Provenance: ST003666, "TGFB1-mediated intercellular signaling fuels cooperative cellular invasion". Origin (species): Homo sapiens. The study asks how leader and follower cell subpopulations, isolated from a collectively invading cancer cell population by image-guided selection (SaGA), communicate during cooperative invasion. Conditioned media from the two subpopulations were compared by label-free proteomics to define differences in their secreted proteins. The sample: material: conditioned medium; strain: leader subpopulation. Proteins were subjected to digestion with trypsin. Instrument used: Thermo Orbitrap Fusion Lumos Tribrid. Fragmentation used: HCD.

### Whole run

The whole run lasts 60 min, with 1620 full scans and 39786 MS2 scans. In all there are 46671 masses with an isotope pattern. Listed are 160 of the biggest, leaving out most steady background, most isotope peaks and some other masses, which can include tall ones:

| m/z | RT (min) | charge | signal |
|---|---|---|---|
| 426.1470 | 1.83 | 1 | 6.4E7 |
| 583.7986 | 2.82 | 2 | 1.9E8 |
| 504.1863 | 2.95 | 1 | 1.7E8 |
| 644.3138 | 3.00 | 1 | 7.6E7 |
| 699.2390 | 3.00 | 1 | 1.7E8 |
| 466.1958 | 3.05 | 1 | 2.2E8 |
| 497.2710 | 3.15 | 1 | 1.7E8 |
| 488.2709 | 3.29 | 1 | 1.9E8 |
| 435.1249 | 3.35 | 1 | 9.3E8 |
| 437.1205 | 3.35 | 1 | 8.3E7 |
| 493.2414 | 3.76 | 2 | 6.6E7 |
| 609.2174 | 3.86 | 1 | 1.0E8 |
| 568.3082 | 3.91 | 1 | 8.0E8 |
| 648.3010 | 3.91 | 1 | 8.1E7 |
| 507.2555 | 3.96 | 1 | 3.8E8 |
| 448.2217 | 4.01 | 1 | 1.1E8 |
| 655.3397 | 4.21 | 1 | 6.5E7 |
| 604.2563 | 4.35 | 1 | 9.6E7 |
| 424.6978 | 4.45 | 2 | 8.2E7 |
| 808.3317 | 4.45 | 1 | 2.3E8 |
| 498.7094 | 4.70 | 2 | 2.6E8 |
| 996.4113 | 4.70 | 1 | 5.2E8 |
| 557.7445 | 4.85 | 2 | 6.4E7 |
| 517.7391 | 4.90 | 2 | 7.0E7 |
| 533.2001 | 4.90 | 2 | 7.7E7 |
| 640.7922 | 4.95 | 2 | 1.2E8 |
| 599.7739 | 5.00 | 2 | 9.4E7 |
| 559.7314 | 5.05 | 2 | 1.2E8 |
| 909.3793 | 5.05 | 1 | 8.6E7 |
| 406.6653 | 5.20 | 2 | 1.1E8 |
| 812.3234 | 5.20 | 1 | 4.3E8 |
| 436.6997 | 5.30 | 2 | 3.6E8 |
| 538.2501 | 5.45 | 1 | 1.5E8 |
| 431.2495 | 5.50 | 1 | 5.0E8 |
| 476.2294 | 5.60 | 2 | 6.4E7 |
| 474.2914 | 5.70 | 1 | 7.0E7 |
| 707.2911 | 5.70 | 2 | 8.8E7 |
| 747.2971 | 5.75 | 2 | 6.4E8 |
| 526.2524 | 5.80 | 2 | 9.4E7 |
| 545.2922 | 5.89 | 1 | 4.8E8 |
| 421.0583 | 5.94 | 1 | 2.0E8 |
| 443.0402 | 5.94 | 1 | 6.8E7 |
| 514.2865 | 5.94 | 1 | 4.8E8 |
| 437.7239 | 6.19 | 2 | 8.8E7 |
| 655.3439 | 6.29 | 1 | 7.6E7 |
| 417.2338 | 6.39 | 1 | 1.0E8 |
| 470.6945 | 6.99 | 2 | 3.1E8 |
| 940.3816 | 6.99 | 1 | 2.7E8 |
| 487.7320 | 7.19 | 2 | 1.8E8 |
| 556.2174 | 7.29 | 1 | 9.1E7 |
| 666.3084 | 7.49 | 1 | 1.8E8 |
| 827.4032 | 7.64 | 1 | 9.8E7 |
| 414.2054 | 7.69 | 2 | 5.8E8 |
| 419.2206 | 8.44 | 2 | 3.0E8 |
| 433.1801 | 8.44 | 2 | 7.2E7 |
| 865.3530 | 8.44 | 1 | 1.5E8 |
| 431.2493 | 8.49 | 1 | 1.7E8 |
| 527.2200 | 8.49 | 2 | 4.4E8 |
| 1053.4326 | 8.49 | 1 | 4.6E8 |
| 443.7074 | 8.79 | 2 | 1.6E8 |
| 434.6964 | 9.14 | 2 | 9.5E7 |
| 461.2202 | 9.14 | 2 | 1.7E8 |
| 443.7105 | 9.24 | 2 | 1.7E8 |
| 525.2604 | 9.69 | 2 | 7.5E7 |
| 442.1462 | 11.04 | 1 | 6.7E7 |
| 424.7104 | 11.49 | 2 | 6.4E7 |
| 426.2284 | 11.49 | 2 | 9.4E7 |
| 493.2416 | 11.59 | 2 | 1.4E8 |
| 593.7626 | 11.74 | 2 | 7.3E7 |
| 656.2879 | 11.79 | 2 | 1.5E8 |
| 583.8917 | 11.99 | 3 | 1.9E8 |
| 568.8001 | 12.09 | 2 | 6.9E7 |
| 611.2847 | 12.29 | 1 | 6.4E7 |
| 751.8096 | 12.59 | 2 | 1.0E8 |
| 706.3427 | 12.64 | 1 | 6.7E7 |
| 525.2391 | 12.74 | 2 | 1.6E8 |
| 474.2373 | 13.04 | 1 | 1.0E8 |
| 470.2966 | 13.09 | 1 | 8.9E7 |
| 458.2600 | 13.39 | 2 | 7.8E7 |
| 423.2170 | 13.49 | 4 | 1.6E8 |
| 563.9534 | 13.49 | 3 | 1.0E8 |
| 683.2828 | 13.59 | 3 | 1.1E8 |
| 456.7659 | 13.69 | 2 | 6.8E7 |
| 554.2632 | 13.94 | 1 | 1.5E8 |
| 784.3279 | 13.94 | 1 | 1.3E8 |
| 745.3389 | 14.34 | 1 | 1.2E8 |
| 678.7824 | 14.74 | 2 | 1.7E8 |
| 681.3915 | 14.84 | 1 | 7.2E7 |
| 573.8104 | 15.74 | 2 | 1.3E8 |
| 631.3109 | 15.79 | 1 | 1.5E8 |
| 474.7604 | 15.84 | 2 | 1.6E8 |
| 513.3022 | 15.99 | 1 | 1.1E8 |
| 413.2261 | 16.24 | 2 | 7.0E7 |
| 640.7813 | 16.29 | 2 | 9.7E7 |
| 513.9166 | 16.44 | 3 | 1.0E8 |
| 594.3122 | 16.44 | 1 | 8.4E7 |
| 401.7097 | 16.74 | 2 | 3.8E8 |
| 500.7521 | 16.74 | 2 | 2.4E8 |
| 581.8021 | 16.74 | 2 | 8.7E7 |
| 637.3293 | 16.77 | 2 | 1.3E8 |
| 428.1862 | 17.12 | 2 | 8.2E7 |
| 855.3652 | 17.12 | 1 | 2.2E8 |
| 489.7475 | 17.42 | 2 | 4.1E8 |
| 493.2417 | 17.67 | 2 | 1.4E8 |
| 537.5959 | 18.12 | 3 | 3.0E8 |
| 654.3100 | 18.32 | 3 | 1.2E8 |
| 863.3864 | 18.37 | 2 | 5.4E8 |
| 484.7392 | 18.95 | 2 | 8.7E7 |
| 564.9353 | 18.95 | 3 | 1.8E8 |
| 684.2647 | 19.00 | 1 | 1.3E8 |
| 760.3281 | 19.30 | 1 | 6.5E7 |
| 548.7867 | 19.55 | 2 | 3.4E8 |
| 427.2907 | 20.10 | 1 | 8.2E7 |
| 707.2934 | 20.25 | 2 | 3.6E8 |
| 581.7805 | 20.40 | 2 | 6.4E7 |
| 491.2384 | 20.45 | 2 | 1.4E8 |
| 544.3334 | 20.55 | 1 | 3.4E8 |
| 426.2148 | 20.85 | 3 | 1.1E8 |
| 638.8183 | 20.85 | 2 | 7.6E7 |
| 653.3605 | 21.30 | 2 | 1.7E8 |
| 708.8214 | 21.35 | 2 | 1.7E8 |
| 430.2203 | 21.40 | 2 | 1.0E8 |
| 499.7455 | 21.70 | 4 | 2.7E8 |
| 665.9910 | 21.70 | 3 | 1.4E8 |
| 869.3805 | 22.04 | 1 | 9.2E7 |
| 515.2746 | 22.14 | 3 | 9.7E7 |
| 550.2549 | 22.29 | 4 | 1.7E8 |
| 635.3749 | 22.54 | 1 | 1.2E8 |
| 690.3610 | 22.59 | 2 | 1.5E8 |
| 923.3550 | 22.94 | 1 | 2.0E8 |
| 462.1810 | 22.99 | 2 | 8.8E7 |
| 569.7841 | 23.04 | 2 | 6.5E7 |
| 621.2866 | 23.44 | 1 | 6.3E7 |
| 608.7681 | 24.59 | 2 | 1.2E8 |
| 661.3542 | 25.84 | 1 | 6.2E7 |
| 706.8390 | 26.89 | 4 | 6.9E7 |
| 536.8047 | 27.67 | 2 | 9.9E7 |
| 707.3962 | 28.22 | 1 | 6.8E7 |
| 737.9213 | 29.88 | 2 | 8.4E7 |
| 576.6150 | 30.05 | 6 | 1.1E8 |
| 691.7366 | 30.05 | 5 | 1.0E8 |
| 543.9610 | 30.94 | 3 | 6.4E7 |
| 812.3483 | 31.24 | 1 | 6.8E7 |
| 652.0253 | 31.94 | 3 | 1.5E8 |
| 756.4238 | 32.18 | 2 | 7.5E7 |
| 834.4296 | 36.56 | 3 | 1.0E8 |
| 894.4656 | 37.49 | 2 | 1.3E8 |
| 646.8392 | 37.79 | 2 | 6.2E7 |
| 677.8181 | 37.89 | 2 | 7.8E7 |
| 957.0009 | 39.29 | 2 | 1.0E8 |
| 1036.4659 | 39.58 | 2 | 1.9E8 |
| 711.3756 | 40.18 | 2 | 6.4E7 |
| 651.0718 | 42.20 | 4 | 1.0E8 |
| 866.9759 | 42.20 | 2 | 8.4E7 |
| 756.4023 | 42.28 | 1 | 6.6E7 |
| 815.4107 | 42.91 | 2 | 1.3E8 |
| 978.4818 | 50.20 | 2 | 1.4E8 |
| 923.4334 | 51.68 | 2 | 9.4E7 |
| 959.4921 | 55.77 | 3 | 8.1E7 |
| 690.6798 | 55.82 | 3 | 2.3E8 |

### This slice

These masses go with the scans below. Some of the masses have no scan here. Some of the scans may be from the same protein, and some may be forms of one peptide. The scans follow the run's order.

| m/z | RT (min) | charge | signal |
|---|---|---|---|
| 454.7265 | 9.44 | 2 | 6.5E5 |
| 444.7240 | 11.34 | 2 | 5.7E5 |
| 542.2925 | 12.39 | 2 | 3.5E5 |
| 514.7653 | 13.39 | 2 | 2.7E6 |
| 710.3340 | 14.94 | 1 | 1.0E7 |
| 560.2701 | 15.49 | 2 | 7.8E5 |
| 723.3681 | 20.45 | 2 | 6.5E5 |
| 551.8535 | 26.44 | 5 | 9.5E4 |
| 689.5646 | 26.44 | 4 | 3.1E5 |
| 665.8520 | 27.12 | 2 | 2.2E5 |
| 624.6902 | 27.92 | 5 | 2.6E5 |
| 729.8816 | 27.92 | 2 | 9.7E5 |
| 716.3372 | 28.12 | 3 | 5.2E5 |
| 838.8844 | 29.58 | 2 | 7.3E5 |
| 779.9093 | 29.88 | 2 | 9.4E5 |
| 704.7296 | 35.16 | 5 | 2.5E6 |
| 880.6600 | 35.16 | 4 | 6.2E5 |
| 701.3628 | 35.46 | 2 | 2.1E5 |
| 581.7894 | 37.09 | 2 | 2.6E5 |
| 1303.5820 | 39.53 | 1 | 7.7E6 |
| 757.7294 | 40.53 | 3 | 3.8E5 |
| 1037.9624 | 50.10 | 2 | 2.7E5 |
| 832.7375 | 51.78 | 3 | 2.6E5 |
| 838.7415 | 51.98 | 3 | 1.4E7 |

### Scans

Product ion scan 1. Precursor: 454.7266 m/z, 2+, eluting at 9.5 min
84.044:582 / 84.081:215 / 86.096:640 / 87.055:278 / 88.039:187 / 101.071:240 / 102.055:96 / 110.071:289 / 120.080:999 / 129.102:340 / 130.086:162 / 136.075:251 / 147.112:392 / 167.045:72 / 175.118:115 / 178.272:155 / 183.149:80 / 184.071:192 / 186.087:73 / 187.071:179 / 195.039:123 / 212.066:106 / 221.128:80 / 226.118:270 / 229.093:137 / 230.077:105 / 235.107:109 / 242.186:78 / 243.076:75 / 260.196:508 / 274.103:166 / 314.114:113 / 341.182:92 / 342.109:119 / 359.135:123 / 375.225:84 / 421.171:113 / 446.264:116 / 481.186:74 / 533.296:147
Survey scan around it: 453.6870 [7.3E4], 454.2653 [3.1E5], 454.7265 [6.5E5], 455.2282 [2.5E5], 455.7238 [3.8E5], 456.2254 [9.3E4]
Peak assignments:
84.081,immonium K-NH3
86.096,immonium L/I
87.055,a1
88.039,immonium D
120.080,immonium F
129.102,y1-H2O
130.086,y1-NH3
147.112,y1
187.071,internal AD
212.066,b2-NH3
229.093,b2
235.107,internal FS
242.186,y2-H2O
260.196,y2
274.103,internal SAD
359.135,b3-NH3
375.225,y3
421.171,internal FSAD
446.264,y4
533.296,y5
Putative IDs:
1. NNFSADIK (near certain, 99%)
Source protein: Plastin-3 (PLS3, P13797)

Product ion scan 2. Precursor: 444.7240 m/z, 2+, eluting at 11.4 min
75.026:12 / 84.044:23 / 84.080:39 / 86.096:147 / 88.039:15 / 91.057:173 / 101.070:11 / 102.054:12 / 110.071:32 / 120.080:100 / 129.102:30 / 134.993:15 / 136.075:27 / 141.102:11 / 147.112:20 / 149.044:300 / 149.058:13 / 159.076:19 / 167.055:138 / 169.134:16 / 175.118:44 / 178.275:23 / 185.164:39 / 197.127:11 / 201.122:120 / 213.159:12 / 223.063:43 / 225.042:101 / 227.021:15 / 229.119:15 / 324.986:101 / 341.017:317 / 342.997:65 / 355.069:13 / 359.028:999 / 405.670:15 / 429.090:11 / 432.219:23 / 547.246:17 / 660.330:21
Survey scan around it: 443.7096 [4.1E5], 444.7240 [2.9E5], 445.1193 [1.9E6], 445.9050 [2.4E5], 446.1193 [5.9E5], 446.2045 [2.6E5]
Peak assignments:
84.044,immonium E-H2O
86.096,immonium L/I
88.039,a1
101.070,immonium Q
102.054,immonium E
175.118,y1
201.122,a2
229.119,b2
432.219,y3
547.246,y4
660.330,y5
Putative IDs:
1. DILDQER (toss-up, 55%)
Source protein: Spectrin alpha chain, non-erythrocytic 1 (SPTAN1, Q13813) (or a close relative), if the peptide is right

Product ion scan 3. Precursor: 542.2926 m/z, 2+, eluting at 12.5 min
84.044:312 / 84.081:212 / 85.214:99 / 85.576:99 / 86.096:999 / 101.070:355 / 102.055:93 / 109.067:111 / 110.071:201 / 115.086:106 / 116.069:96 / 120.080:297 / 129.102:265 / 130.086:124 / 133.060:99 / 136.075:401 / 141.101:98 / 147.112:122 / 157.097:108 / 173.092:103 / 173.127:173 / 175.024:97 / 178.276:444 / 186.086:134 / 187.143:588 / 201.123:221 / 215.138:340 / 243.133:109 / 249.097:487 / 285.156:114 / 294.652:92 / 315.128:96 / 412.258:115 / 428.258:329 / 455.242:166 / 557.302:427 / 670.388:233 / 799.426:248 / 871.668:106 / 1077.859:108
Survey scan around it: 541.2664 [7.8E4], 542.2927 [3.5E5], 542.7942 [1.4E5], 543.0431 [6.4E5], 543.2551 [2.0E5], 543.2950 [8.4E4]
Peak assignments:
84.044,immonium E-H2O
86.096,immonium L/I
101.070,immonium Q
102.055,immonium E
129.102,a2
157.097,b2
173.092,y2
285.156,b3
315.128,internal GQE
428.258,y4
455.242,y8-H2O^2+
557.302,y5
670.388,y6
799.426,y7
Putative IDs:
1. VGQEIEVRPG (near certain, 99%)
Source protein: Eukaryotic translation initiation factor 2 subunit 3 (EIF2S3, P41091)

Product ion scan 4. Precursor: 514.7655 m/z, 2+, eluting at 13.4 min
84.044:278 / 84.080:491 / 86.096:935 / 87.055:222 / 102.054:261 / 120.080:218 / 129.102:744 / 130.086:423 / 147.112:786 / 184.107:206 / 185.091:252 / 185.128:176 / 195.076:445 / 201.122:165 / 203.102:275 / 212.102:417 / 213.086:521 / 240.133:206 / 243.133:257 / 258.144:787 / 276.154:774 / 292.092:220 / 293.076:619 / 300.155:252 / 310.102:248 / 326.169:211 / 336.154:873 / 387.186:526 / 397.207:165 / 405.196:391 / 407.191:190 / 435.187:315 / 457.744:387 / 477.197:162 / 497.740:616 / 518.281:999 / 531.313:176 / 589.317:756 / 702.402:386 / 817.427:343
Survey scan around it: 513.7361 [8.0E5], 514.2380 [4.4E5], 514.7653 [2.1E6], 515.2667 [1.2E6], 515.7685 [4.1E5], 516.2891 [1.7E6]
Peak assignments:
84.044,immonium E-H2O
84.080,immonium K-NH3
86.096,immonium L/I
87.055,a1
102.054,immonium E
129.102,y1-H2O
130.086,y1-NH3
147.112,y1
184.107,a2
185.091,internal PD-CO
185.128,internal LA
195.076,b2-NH3
212.102,b2
213.086,internal PD
243.133,internal LE
258.144,y2-H2O
276.154,y2
300.155,internal DLA
310.102,b3-NH3
326.169,internal PDL
387.186,y3-H2O
397.207,internal PDLA
405.196,y3
457.744,y8^2+
518.281,y4
589.317,y5
702.402,y6
817.427,y7
Putative IDs:
1. NPDLALEEK (near certain, 99%)
Source protein: Stress-induced-phosphoprotein 1 (STIP1, P31948)

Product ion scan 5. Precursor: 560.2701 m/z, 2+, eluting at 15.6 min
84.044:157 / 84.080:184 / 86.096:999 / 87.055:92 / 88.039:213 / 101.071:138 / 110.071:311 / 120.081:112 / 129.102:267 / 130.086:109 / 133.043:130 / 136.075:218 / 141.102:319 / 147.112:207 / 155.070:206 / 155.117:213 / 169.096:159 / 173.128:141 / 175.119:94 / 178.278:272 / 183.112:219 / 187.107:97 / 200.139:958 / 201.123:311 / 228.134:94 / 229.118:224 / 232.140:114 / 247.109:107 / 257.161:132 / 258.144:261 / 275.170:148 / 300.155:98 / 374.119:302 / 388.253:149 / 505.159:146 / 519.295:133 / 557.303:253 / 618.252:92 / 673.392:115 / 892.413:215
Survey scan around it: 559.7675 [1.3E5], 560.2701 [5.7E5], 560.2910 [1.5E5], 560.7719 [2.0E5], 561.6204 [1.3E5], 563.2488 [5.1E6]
Peak assignments:
84.044,immonium E-H2O
84.080,immonium K-NH3
86.096,immonium L/I
87.055,a1
88.039,immonium D
101.071,immonium Q
129.102,y1-H2O
130.086,y1-NH3
147.112,y1
200.139,a2
228.134,b2
257.161,y2-H2O
258.144,y2-NH3
275.170,y2
374.119,internal DEE
388.253,y3
505.159,internal DEEM
519.295,y4
892.413,y7
Putative IDs:
1. NIDEEMLQK (near certain, 99%)
Source protein: Arginine--tRNA ligase, cytoplasmic (RARS1, P54136)

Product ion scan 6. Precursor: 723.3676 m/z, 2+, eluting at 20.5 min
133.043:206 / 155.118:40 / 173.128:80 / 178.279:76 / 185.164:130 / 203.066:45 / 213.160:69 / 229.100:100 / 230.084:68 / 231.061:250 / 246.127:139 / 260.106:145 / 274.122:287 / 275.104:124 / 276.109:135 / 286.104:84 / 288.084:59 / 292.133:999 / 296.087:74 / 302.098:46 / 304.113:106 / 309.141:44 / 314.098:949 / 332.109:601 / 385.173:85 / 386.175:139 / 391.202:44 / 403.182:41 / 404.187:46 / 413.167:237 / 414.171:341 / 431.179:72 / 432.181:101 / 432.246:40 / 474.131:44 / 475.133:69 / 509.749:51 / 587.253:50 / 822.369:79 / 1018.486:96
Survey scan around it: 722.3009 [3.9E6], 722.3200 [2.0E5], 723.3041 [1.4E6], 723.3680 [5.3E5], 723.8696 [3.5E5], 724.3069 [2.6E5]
Peak assignments:
133.043,immonium C(cam)
185.164,a2
213.160,b2
432.246,y4
509.749,y9^2+
822.369,y7
1018.486,y9
Putative IDs:
1. VLTNPVC[+57.0215]TEVGEK (likely, 65%)
Source protein: Eukaryotic translation initiation factor 2 subunit 3 (EIF2S3, P41091) (or a close relative), if the peptide is right

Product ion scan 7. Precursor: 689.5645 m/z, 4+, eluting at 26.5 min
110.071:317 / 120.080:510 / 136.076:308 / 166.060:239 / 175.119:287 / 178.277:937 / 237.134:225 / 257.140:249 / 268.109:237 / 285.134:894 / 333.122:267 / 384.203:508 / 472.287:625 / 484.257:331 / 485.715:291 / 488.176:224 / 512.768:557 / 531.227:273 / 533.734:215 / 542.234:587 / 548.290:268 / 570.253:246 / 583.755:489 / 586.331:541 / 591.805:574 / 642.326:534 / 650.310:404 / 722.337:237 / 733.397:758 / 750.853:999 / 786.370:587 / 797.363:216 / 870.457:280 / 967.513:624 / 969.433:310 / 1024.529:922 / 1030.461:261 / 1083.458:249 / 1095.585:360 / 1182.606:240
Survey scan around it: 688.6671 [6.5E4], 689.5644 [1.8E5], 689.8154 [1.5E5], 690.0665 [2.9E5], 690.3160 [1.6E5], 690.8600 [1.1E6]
Peak assignments:
110.071,immonium H
120.080,immonium F
175.119,y1
237.134,internal HV
257.140,a2
285.134,b2
384.203,b3
472.287,y4
484.257,y8^2+
512.768,y9^2+
542.234,b9^2+
548.290,y10^2+
583.755,b10-H2O^2+
586.331,y5
591.805,y11^2+
642.326,y12^2+
650.310,b5
722.337,y13^2+
733.397,y6
750.853,y14^2+
786.370,y15^2+
797.363,b6
870.457,y7
967.513,y8
969.433,b8
1024.529,y9
1083.458,b9
1182.606,y11
Putative IDs:
1. FHVHEFGDNTAGC[+57.0215]TSAGPHFNPLSR (near certain, 99%)
Source protein: Superoxide dismutase [Cu-Zn] (SOD1, P00441)

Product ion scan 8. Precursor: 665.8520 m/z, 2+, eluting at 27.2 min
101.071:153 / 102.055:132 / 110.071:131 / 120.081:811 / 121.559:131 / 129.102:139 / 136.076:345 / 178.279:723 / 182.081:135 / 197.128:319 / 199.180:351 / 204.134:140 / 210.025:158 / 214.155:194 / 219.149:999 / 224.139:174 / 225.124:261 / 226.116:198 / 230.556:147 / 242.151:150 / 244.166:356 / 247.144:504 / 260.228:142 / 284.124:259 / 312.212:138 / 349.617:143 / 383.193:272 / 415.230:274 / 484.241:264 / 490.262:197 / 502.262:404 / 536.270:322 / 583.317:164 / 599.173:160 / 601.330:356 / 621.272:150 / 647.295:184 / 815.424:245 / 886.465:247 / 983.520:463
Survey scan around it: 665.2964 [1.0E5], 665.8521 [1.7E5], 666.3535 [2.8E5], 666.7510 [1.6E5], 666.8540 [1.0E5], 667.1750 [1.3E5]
Peak assignments:
120.081,immonium F
129.102,y1-H2O
219.149,a2
244.166,y2
247.144,b2
284.124,internal PAD
383.193,internal PADV
415.230,y4
502.262,y5
583.317,y6-H2O
601.330,y6
815.424,y8
886.465,y9
983.520,y10
Putative IDs:
1. FVTPADVVSGNPK (near certain, 99%)
Source protein: Plastin-3 (PLS3, P13797) (or a close relative)

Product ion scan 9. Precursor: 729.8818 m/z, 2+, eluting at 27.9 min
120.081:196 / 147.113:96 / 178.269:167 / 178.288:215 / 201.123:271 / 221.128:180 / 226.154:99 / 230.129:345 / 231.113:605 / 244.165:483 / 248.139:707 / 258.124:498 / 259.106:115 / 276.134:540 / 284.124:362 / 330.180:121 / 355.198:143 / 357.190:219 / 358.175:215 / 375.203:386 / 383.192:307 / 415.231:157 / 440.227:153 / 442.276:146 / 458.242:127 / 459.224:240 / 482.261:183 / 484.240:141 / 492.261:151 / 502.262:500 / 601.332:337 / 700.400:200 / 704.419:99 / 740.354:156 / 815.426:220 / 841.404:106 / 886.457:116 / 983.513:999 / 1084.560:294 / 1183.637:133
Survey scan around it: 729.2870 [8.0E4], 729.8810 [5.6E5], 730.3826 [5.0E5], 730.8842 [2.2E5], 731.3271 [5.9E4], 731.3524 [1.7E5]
Compared with scan 8, the neutral mass is about 128.06 Da heavier. The peaks in common include scan 8's y2, y4, y5, y6, y8, y9 and y10. Shifted by that mass: that scan's b2 to 375.203 (b3 here).
Peak assignments:
120.081,immonium F
147.113,y1
201.123,internal VT
226.154,y2-H2O
244.165,y2
248.139,a2
258.124,b2-H2O
259.106,b2-NH3
276.134,b2
284.124,internal PAD
357.190,b3-H2O
358.175,b3-NH3
375.203,b3
383.192,internal PADV
415.231,y4
458.242,b4-H2O
459.224,b4-NH3
482.261,internal PADVV
492.261,y10^2+
502.262,y5
601.332,y6
700.400,y7
815.426,y8
841.404,b8-NH3
886.457,y9
983.513,y10
1084.560,y11
1183.637,y12
Putative IDs:
1. QFVTPADVVSGNPK (near certain, 99%)
Source protein: Plastin-3 (PLS3, P13797) (or a close relative)

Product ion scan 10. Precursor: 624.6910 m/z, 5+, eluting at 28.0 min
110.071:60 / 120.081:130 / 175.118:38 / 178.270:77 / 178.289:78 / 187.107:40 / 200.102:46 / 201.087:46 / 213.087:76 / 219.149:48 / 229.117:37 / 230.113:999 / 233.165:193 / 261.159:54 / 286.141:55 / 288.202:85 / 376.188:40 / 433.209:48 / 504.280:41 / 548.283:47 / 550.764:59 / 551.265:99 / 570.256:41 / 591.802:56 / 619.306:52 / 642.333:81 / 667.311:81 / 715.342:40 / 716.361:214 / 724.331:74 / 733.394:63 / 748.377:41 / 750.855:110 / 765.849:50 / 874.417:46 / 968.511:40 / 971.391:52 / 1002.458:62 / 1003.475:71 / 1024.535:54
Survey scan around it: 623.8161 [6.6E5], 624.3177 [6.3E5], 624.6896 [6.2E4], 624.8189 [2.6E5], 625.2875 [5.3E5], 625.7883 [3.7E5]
Relative to scan 7, this peptide measures about 364.19 Da heavier. Shared peaks include scan 7's y1, y6, y9, y10^2+, y11^2+, y12^2+ and y14^2+. Moved by the same mass, divided by the ion's charge: that scan's b3 to 748.377 (b7 here), b9^2+ to 724.331 (b13^2+ here).
Peak assignments:
110.071,immonium H
120.081,immonium F
175.118,y1
230.113,internal TAG
548.283,y10^2+
591.802,y11^2+
642.333,y12^2+
667.311,b12^2+
716.361,y6-NH3
724.331,b13^2+
733.394,y6
748.377,b7
750.855,y14^2+
765.849,b14-H2O^2+
1024.535,y9
Putative IDs:
1. GLHGFHVHEFGDNTAGC[+57.0215]TSAGPHFNPLSR (very likely, 90%)
Source protein: Superoxide dismutase [Cu-Zn] (SOD1, P00441)

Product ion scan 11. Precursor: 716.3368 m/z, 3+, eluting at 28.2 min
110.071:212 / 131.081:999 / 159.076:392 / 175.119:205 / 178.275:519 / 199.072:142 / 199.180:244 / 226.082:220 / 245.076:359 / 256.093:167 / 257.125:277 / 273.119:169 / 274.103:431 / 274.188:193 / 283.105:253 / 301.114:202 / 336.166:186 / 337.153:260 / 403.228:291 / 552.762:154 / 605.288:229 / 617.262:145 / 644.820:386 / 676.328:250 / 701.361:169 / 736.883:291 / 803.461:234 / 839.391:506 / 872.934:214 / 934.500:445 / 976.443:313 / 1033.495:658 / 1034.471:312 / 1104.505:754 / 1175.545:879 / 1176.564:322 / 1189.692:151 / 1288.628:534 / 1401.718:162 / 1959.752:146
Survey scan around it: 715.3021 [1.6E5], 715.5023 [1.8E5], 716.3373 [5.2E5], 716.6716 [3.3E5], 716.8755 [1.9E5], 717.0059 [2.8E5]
Peak assignments:
110.071,immonium H
131.081,a2
159.076,b2
175.119,y1
245.076,internal DE
256.093,b3-H2O
257.125,internal GQA
273.119,internal SGQ
274.103,b3
274.188,y2
403.228,y3
552.762,y10^2+
605.288,y5
644.820,y12^2+
676.328,y6
701.361,y13^2+
736.883,y14^2+
839.391,y7
872.934,y17^2+
976.443,y8
1104.505,y10
1175.545,y11
1288.628,y12
1401.718,y13
Putative IDs:
1. SADESGQALLAAGHYASDEVR (near certain, 99%)
Source protein: Spectrin alpha chain, non-erythrocytic 1 (SPTAN1, Q13813)

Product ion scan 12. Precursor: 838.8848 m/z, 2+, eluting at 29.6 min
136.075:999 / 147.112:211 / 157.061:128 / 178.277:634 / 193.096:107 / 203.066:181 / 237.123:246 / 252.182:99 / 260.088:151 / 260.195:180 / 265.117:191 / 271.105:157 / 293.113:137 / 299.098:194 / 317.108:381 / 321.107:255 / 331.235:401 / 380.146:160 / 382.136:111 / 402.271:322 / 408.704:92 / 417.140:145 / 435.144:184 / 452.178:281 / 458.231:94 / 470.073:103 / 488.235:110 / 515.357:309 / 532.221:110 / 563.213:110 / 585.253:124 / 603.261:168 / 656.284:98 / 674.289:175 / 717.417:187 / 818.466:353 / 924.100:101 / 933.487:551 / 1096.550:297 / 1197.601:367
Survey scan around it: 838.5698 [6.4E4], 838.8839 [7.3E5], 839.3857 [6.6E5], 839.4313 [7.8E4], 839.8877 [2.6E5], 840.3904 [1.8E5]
Peak assignments:
136.075,immonium Y
147.112,y1
203.066,b2
237.123,internal YT-CO
260.088,b3
260.195,y2
265.117,internal YT
299.098,b4-H2O
317.108,b4
331.235,y3
380.146,internal TYD
402.271,y4
515.357,y5
563.213,b6-H2O
717.417,y7
818.466,y8
933.487,y9
1096.550,y10
1197.601,y11
Putative IDs:
1. SDGGYTYDTSDLAAIK (near certain, 99%)
Source protein: Arginine--tRNA ligase, cytoplasmic (RARS1, P54136)

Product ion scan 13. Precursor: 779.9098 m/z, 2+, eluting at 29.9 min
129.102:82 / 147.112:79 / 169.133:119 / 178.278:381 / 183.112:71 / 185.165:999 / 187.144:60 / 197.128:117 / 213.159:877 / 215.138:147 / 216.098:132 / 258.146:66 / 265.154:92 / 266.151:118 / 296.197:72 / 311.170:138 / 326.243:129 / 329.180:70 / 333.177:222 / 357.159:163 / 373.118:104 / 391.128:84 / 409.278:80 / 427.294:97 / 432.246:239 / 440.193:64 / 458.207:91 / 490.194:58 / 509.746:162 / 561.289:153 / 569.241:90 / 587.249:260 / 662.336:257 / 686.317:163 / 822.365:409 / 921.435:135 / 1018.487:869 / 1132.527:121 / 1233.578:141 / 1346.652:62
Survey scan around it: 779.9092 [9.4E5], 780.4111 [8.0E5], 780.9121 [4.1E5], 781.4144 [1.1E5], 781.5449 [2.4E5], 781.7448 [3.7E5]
Peak assignments:
129.102,y1-H2O
147.112,y1
169.133,internal PV-CO
185.165,a2
187.144,internal LT-CO
197.128,internal PV
213.159,b2
215.138,internal LT
216.098,internal TN
258.146,y2-H2O
311.170,internal NPV
326.243,b3
329.180,internal LTN
333.177,y3
357.159,internal PVC[+57.0215]
373.118,internal C[+57.0215]TE-H2O
391.128,internal C[+57.0215]TE
409.278,b4-H2O
427.294,b4
432.246,y4
458.207,internal PVC[+57.0215]T
490.194,internal VC[+57.0215]TE
509.746,y9^2+
561.289,y5
587.249,internal PVC[+57.0215]TE
662.336,y6
686.317,internal PVC[+57.0215]TEV
822.365,y7
921.435,y8
1018.487,y9
1132.527,y10
1233.578,y11
1346.652,y12
Putative IDs:
1. IVLTNPVC[+57.0215]TEVGEK (near certain, 99%)
Source protein: Eukaryotic translation initiation factor 2 subunit 3 (EIF2S3, P41091) (or a close relative)

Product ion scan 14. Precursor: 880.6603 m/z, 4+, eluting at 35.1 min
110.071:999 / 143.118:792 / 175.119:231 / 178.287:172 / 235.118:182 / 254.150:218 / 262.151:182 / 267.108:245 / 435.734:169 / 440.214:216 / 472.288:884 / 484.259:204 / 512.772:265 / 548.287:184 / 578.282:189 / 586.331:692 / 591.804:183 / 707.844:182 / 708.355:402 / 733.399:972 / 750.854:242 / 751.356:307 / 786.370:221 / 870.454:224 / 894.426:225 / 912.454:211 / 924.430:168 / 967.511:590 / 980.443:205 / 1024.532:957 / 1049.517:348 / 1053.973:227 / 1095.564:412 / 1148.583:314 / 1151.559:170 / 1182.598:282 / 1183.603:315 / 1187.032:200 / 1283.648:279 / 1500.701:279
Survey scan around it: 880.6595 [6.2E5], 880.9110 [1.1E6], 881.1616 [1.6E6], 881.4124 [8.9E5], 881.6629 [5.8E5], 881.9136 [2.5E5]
Compared with scan 10, this peptide measures about 400.19 Da heavier. Shared peaks include scan 10's y1, y6, y9, y10^2+, y11^2+ and y14^2+. Moved by the same mass, divided by the ion's charge: scan 10's b7 to 1148.583 (b11 here), b13^2+ to 924.430 (b17^2+ here).
Peak assignments:
110.071,immonium H
143.118,a2
175.119,y1
235.118,internal PH
254.150,b3-H2O
262.151,y2
267.108,internal HE
435.734,y7^2+
440.214,b5-H2O
472.288,y4
484.259,y8^2+
512.772,y9^2+
548.287,y10^2+
586.331,y5
591.804,y11^2+
707.844,b13^2+
733.399,y6
750.854,y14^2+
751.356,y14^2+ iso1
786.370,y15^2+
870.454,y7
912.454,b9
924.430,b17^2+
967.511,y8
1024.532,y9
1049.517,b10
1095.564,y10
1148.583,b11
1182.598,y11
1183.603,y11 iso1
1283.648,y12
1500.701,y14
Putative IDs:
1. GLTEGLHGFHVHEFGDNTAGC[+57.0215]TSAGPHFNPLSR (near certain, 99%)
Source protein: Superoxide dismutase [Cu-Zn] (SOD1, P00441)

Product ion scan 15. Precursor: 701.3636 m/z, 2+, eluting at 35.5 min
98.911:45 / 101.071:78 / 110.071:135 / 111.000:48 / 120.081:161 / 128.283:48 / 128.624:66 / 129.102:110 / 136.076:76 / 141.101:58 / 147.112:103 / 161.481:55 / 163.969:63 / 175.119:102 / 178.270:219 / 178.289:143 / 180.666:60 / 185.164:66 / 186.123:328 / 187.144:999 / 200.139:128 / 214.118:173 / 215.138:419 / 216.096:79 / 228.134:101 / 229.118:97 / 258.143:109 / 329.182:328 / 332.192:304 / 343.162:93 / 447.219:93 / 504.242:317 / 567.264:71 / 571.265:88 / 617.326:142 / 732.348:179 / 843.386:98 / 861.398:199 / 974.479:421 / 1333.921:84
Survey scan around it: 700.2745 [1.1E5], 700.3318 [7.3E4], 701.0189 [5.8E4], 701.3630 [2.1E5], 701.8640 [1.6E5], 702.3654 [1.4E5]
Peak assignments:
101.071,immonium Q
129.102,y1-H2O
147.112,y1
186.123,internal NV-CO
187.144,a2
200.139,internal LN-CO
214.118,internal NV
215.138,b2
228.134,internal LN
229.118,internal DL
258.143,y2-NH3
329.182,b3
332.192,y3
343.162,internal LGDG
447.219,y4
504.242,y5
617.326,y6
732.348,y7
843.386,y8-H2O
861.398,y8
974.479,y9
Putative IDs:
1. TLNVLEDLGDGQK (near certain, 99%)
Source protein: Plastin-3 (PLS3, P13797)

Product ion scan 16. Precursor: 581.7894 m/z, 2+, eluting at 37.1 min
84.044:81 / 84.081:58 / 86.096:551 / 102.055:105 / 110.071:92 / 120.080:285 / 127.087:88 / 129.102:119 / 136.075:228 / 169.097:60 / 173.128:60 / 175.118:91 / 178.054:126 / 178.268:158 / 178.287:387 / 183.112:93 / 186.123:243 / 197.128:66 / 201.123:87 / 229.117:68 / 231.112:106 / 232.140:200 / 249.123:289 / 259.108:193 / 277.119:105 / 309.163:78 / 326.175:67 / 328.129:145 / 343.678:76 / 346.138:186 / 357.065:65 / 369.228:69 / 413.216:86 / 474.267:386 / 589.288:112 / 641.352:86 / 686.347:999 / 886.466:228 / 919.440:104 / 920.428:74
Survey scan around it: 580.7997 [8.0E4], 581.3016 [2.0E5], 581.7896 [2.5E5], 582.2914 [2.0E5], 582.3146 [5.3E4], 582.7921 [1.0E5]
Peak assignments:
84.044,immonium E-H2O
86.096,immonium L/I
102.055,a1
120.080,immonium F
173.128,internal SL-CO
175.118,y1
183.112,internal SL-H2O
201.123,internal SL
229.117,internal DL
232.140,y2
249.123,a2
259.108,b2-H2O
277.119,b2
343.678,y6^2+
346.138,b3-H2O
474.267,y4
589.288,y5
686.347,y6
886.466,y8
Putative IDs:
1. EFSLPDLEGR (near certain, 99%)
Source protein: 26S proteasome regulatory subunit 7 (PSMC2, P35998)

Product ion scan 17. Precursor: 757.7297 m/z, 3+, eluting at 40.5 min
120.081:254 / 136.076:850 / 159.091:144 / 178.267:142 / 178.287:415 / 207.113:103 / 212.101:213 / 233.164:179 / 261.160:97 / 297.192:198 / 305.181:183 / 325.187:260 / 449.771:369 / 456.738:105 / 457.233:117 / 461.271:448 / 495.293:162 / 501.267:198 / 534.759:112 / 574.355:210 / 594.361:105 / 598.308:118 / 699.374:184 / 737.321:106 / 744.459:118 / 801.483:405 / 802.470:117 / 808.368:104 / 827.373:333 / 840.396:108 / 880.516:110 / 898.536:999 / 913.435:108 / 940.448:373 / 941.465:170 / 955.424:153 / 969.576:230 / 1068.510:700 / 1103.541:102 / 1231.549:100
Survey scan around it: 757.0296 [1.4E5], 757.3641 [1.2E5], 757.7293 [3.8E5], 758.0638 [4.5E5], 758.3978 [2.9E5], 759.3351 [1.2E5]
Peak assignments:
120.081,immonium F
136.076,immonium Y
212.101,internal PGG
233.164,a2
261.160,b2
305.181,y3
325.187,internal PGGL
449.771,y10^2+
461.271,y5
495.293,internal PGGLIG
534.759,b9^2+
574.355,y6
744.459,y8
801.483,y9
827.373,b7
898.536,y10
940.448,b8
969.576,y11
1068.510,b9
Putative IDs:
1. LFAEHNDLQYAAPGGLIGVGTK (near certain, 99%)
Source protein: Eukaryotic translation initiation factor 2 subunit 3 (EIF2S3, P41091) (or a close relative)

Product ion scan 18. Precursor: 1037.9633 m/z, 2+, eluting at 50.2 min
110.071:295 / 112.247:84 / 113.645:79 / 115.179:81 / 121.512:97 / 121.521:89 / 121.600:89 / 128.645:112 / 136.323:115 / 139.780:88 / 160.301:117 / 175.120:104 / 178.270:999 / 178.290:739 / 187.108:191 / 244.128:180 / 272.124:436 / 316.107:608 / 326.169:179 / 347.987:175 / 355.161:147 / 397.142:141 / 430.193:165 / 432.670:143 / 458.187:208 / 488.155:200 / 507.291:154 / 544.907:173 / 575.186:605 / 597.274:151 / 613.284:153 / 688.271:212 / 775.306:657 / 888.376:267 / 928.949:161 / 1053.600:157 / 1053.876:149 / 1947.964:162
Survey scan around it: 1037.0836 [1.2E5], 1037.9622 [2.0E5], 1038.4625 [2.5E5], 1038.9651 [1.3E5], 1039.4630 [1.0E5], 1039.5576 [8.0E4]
Peak assignments:
110.071,immonium H
187.108,internal VS
244.128,a3
272.124,b3
316.107,y2
430.193,a5
458.187,b5
488.155,y4
575.186,y5
688.271,y6
775.306,y7
Putative IDs:
1. DGVADVSIEDSVISLSGDHC[+57.0215] (very likely, 90%)
Source protein: Superoxide dismutase [Cu-Zn] (SOD1, P00441)

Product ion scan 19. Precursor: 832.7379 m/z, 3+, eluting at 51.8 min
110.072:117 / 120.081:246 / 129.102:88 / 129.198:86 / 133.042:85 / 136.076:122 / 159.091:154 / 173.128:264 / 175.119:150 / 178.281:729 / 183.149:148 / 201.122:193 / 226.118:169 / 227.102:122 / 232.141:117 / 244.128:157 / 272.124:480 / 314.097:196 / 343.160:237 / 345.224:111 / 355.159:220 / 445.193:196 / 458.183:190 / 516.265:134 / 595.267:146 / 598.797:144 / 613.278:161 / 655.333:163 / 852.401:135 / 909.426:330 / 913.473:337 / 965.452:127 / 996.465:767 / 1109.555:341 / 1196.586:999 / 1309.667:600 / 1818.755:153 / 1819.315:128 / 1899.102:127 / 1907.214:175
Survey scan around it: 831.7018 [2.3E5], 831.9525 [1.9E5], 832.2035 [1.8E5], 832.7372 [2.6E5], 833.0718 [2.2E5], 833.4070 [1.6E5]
Against scan 18, the neutral mass is about 421.28 Da heavier. Recurring here: that scan's b3 and b5. Moved by the same mass: that scan's y4 to 909.426 (y8 here), y5 to 996.465 (y9 here), y6 to 1109.555 (y10 here), y7 to 1196.586 (y11 here).
Peak assignments:
110.072,immonium H
133.042,immonium C(cam)
173.128,internal SI-CO
175.119,y1
201.122,internal SI
232.141,y2
244.128,a3
272.124,b3
343.160,b4
345.224,y3
355.159,internal LSGD[-18.0106]
445.193,internal SIED
458.183,b5
598.797,y11^2+
655.333,y12^2+
852.401,y7
909.426,y8
996.465,y9
1109.555,y10
1196.586,y11
1309.667,y12
Putative IDs:
1. DGVADVSIEDSVISLSGD[-18.0106]HC[+57.0215]IIGR (very likely, 85%)
Source protein: Superoxide dismutase [Cu-Zn] (SOD1, P00441)

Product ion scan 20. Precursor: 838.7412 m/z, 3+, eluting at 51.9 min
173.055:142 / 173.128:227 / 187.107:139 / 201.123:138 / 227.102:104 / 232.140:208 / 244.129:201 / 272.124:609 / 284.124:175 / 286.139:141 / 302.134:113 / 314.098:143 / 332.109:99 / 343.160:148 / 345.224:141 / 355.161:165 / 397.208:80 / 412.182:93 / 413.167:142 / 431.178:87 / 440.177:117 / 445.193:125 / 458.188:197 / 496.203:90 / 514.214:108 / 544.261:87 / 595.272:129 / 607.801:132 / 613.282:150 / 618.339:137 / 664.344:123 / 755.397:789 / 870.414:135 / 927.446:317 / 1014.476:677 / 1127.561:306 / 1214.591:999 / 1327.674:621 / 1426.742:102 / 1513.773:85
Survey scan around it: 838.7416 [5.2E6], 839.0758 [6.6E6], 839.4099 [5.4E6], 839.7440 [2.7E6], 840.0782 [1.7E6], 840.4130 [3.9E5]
Compared with scan 19, the neutral mass is about 18.01 Da heavier. Recurring here: that scan's b3, b4, b5, y2 and y3. Shifted by that mass, divided by the ion's charge: scan 19's y8 to 927.446, y9 to 1014.476, y10 to 1127.561, y11 to 1214.591, y11^2+ to 607.801.
Peak assignments:
173.055,b2
173.128,internal SI-CO
187.107,internal VS
201.123,internal SI
232.140,y2
244.129,a3
272.124,b3
284.124,internal DVS-H2O
286.139,internal VAD
302.134,internal DVS
314.098,internal EDS-H2O
332.109,internal EDS
343.160,b4
345.224,y3
431.178,internal EDSV
440.177,b5-H2O
445.193,internal SIED
458.188,b5
607.801,y11^2+
618.339,y5
664.344,y12^2+
755.397,y6
927.446,y8
1014.476,y9
1127.561,y10
1214.591,y11
1327.674,y12
1426.742,y13
1513.773,y14
Putative IDs:
1. DGVADVSIEDSVISLSGDHC[+57.0215]IIGR (near certain, 99%)
Source protein: Superoxide dismutase [Cu-Zn] (SOD1, P00441)

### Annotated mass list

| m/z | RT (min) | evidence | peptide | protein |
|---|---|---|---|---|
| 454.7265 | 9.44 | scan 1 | NNFSADIK | PLS3 |
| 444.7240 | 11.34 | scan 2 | DILDQER (uncertain) | SPTAN1 (or a close relative), if the peptide is right |
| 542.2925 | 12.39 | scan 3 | VGQEIEVRPG | EIF2S3 |
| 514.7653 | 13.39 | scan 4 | NPDLALEEK | STIP1 |
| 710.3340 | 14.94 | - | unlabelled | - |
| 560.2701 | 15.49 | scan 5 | NIDEEMLQK | RARS1 |
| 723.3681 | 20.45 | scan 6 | VLTNPVC[+57.0215]TEVGEK (uncertain) | EIF2S3 (or a close relative), if the peptide is right |
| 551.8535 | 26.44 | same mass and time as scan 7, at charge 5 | FHVHEFGDNTAGC[+57.0215]TSAGPHFNPLSR | SOD1 |
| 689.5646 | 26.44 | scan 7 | FHVHEFGDNTAGC[+57.0215]TSAGPHFNPLSR | SOD1 |
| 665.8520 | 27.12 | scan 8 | FVTPADVVSGNPK | PLS3 (or a close relative) |
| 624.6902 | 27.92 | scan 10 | GLHGFHVHEFGDNTAGC[+57.0215]TSAGPHFNPLSR | SOD1 |
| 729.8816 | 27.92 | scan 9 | QFVTPADVVSGNPK | PLS3 (or a close relative) |
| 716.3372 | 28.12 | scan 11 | SADESGQALLAAGHYASDEVR | SPTAN1 |
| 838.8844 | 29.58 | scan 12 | SDGGYTYDTSDLAAIK | RARS1 |
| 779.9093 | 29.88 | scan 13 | IVLTNPVC[+57.0215]TEVGEK | EIF2S3 (or a close relative) |
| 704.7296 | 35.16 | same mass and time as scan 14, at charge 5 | GLTEGLHGFHVHEFGDNTAGC[+57.0215]TSAGPHFNPLSR | SOD1 |
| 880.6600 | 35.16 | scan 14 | GLTEGLHGFHVHEFGDNTAGC[+57.0215]TSAGPHFNPLSR | SOD1 |
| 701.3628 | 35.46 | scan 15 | TLNVLEDLGDGQK | PLS3 |
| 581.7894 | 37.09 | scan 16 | EFSLPDLEGR | PSMC2 |
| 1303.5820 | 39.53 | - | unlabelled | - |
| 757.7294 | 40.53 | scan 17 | LFAEHNDLQYAAPGGLIGVGTK | EIF2S3 (or a close relative) |
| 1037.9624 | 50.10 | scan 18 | DGVADVSIEDSVISLSGDHC[+57.0215] | SOD1 |
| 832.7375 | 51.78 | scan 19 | DGVADVSIEDSVISLSGD[-18.0106]HC[+57.0215]IIGR | SOD1 |
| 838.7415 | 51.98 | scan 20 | DGVADVSIEDSVISLSGDHC[+57.0215]IIGR | SOD1 |

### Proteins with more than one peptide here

- Scans 1, 8, 9 and 15: 4 peptides of Plastin-3 (PLS3, P13797). These scans cover residues 290-297, 351-364 and 506-518 of its 630 residues. 2 of the peptides could also come from a close relative.
- Scans 3, 13 and 17: 3 peptides of Eukaryotic translation initiation factor 2 subunit 3 (EIF2S3, P41091). These scans cover residues 290-299, 321-342 and 427-440 of its 472 residues. 2 of the peptides could also come from a close relative. Scan 6 may belong here too.
- Scans 5 and 12: 2 peptides of Arginine--tRNA ligase, cytoplasmic (RARS1, P54136). These scans cover residues 378-393 and 549-557 of its 660 residues.
- Scans 7, 10, 14, 18, 19 and 20: 5 peptides of Superoxide dismutase [Cu-Zn] (SOD1, P00441). These scans cover residues 38-70 and 93-116 of its 154 residues.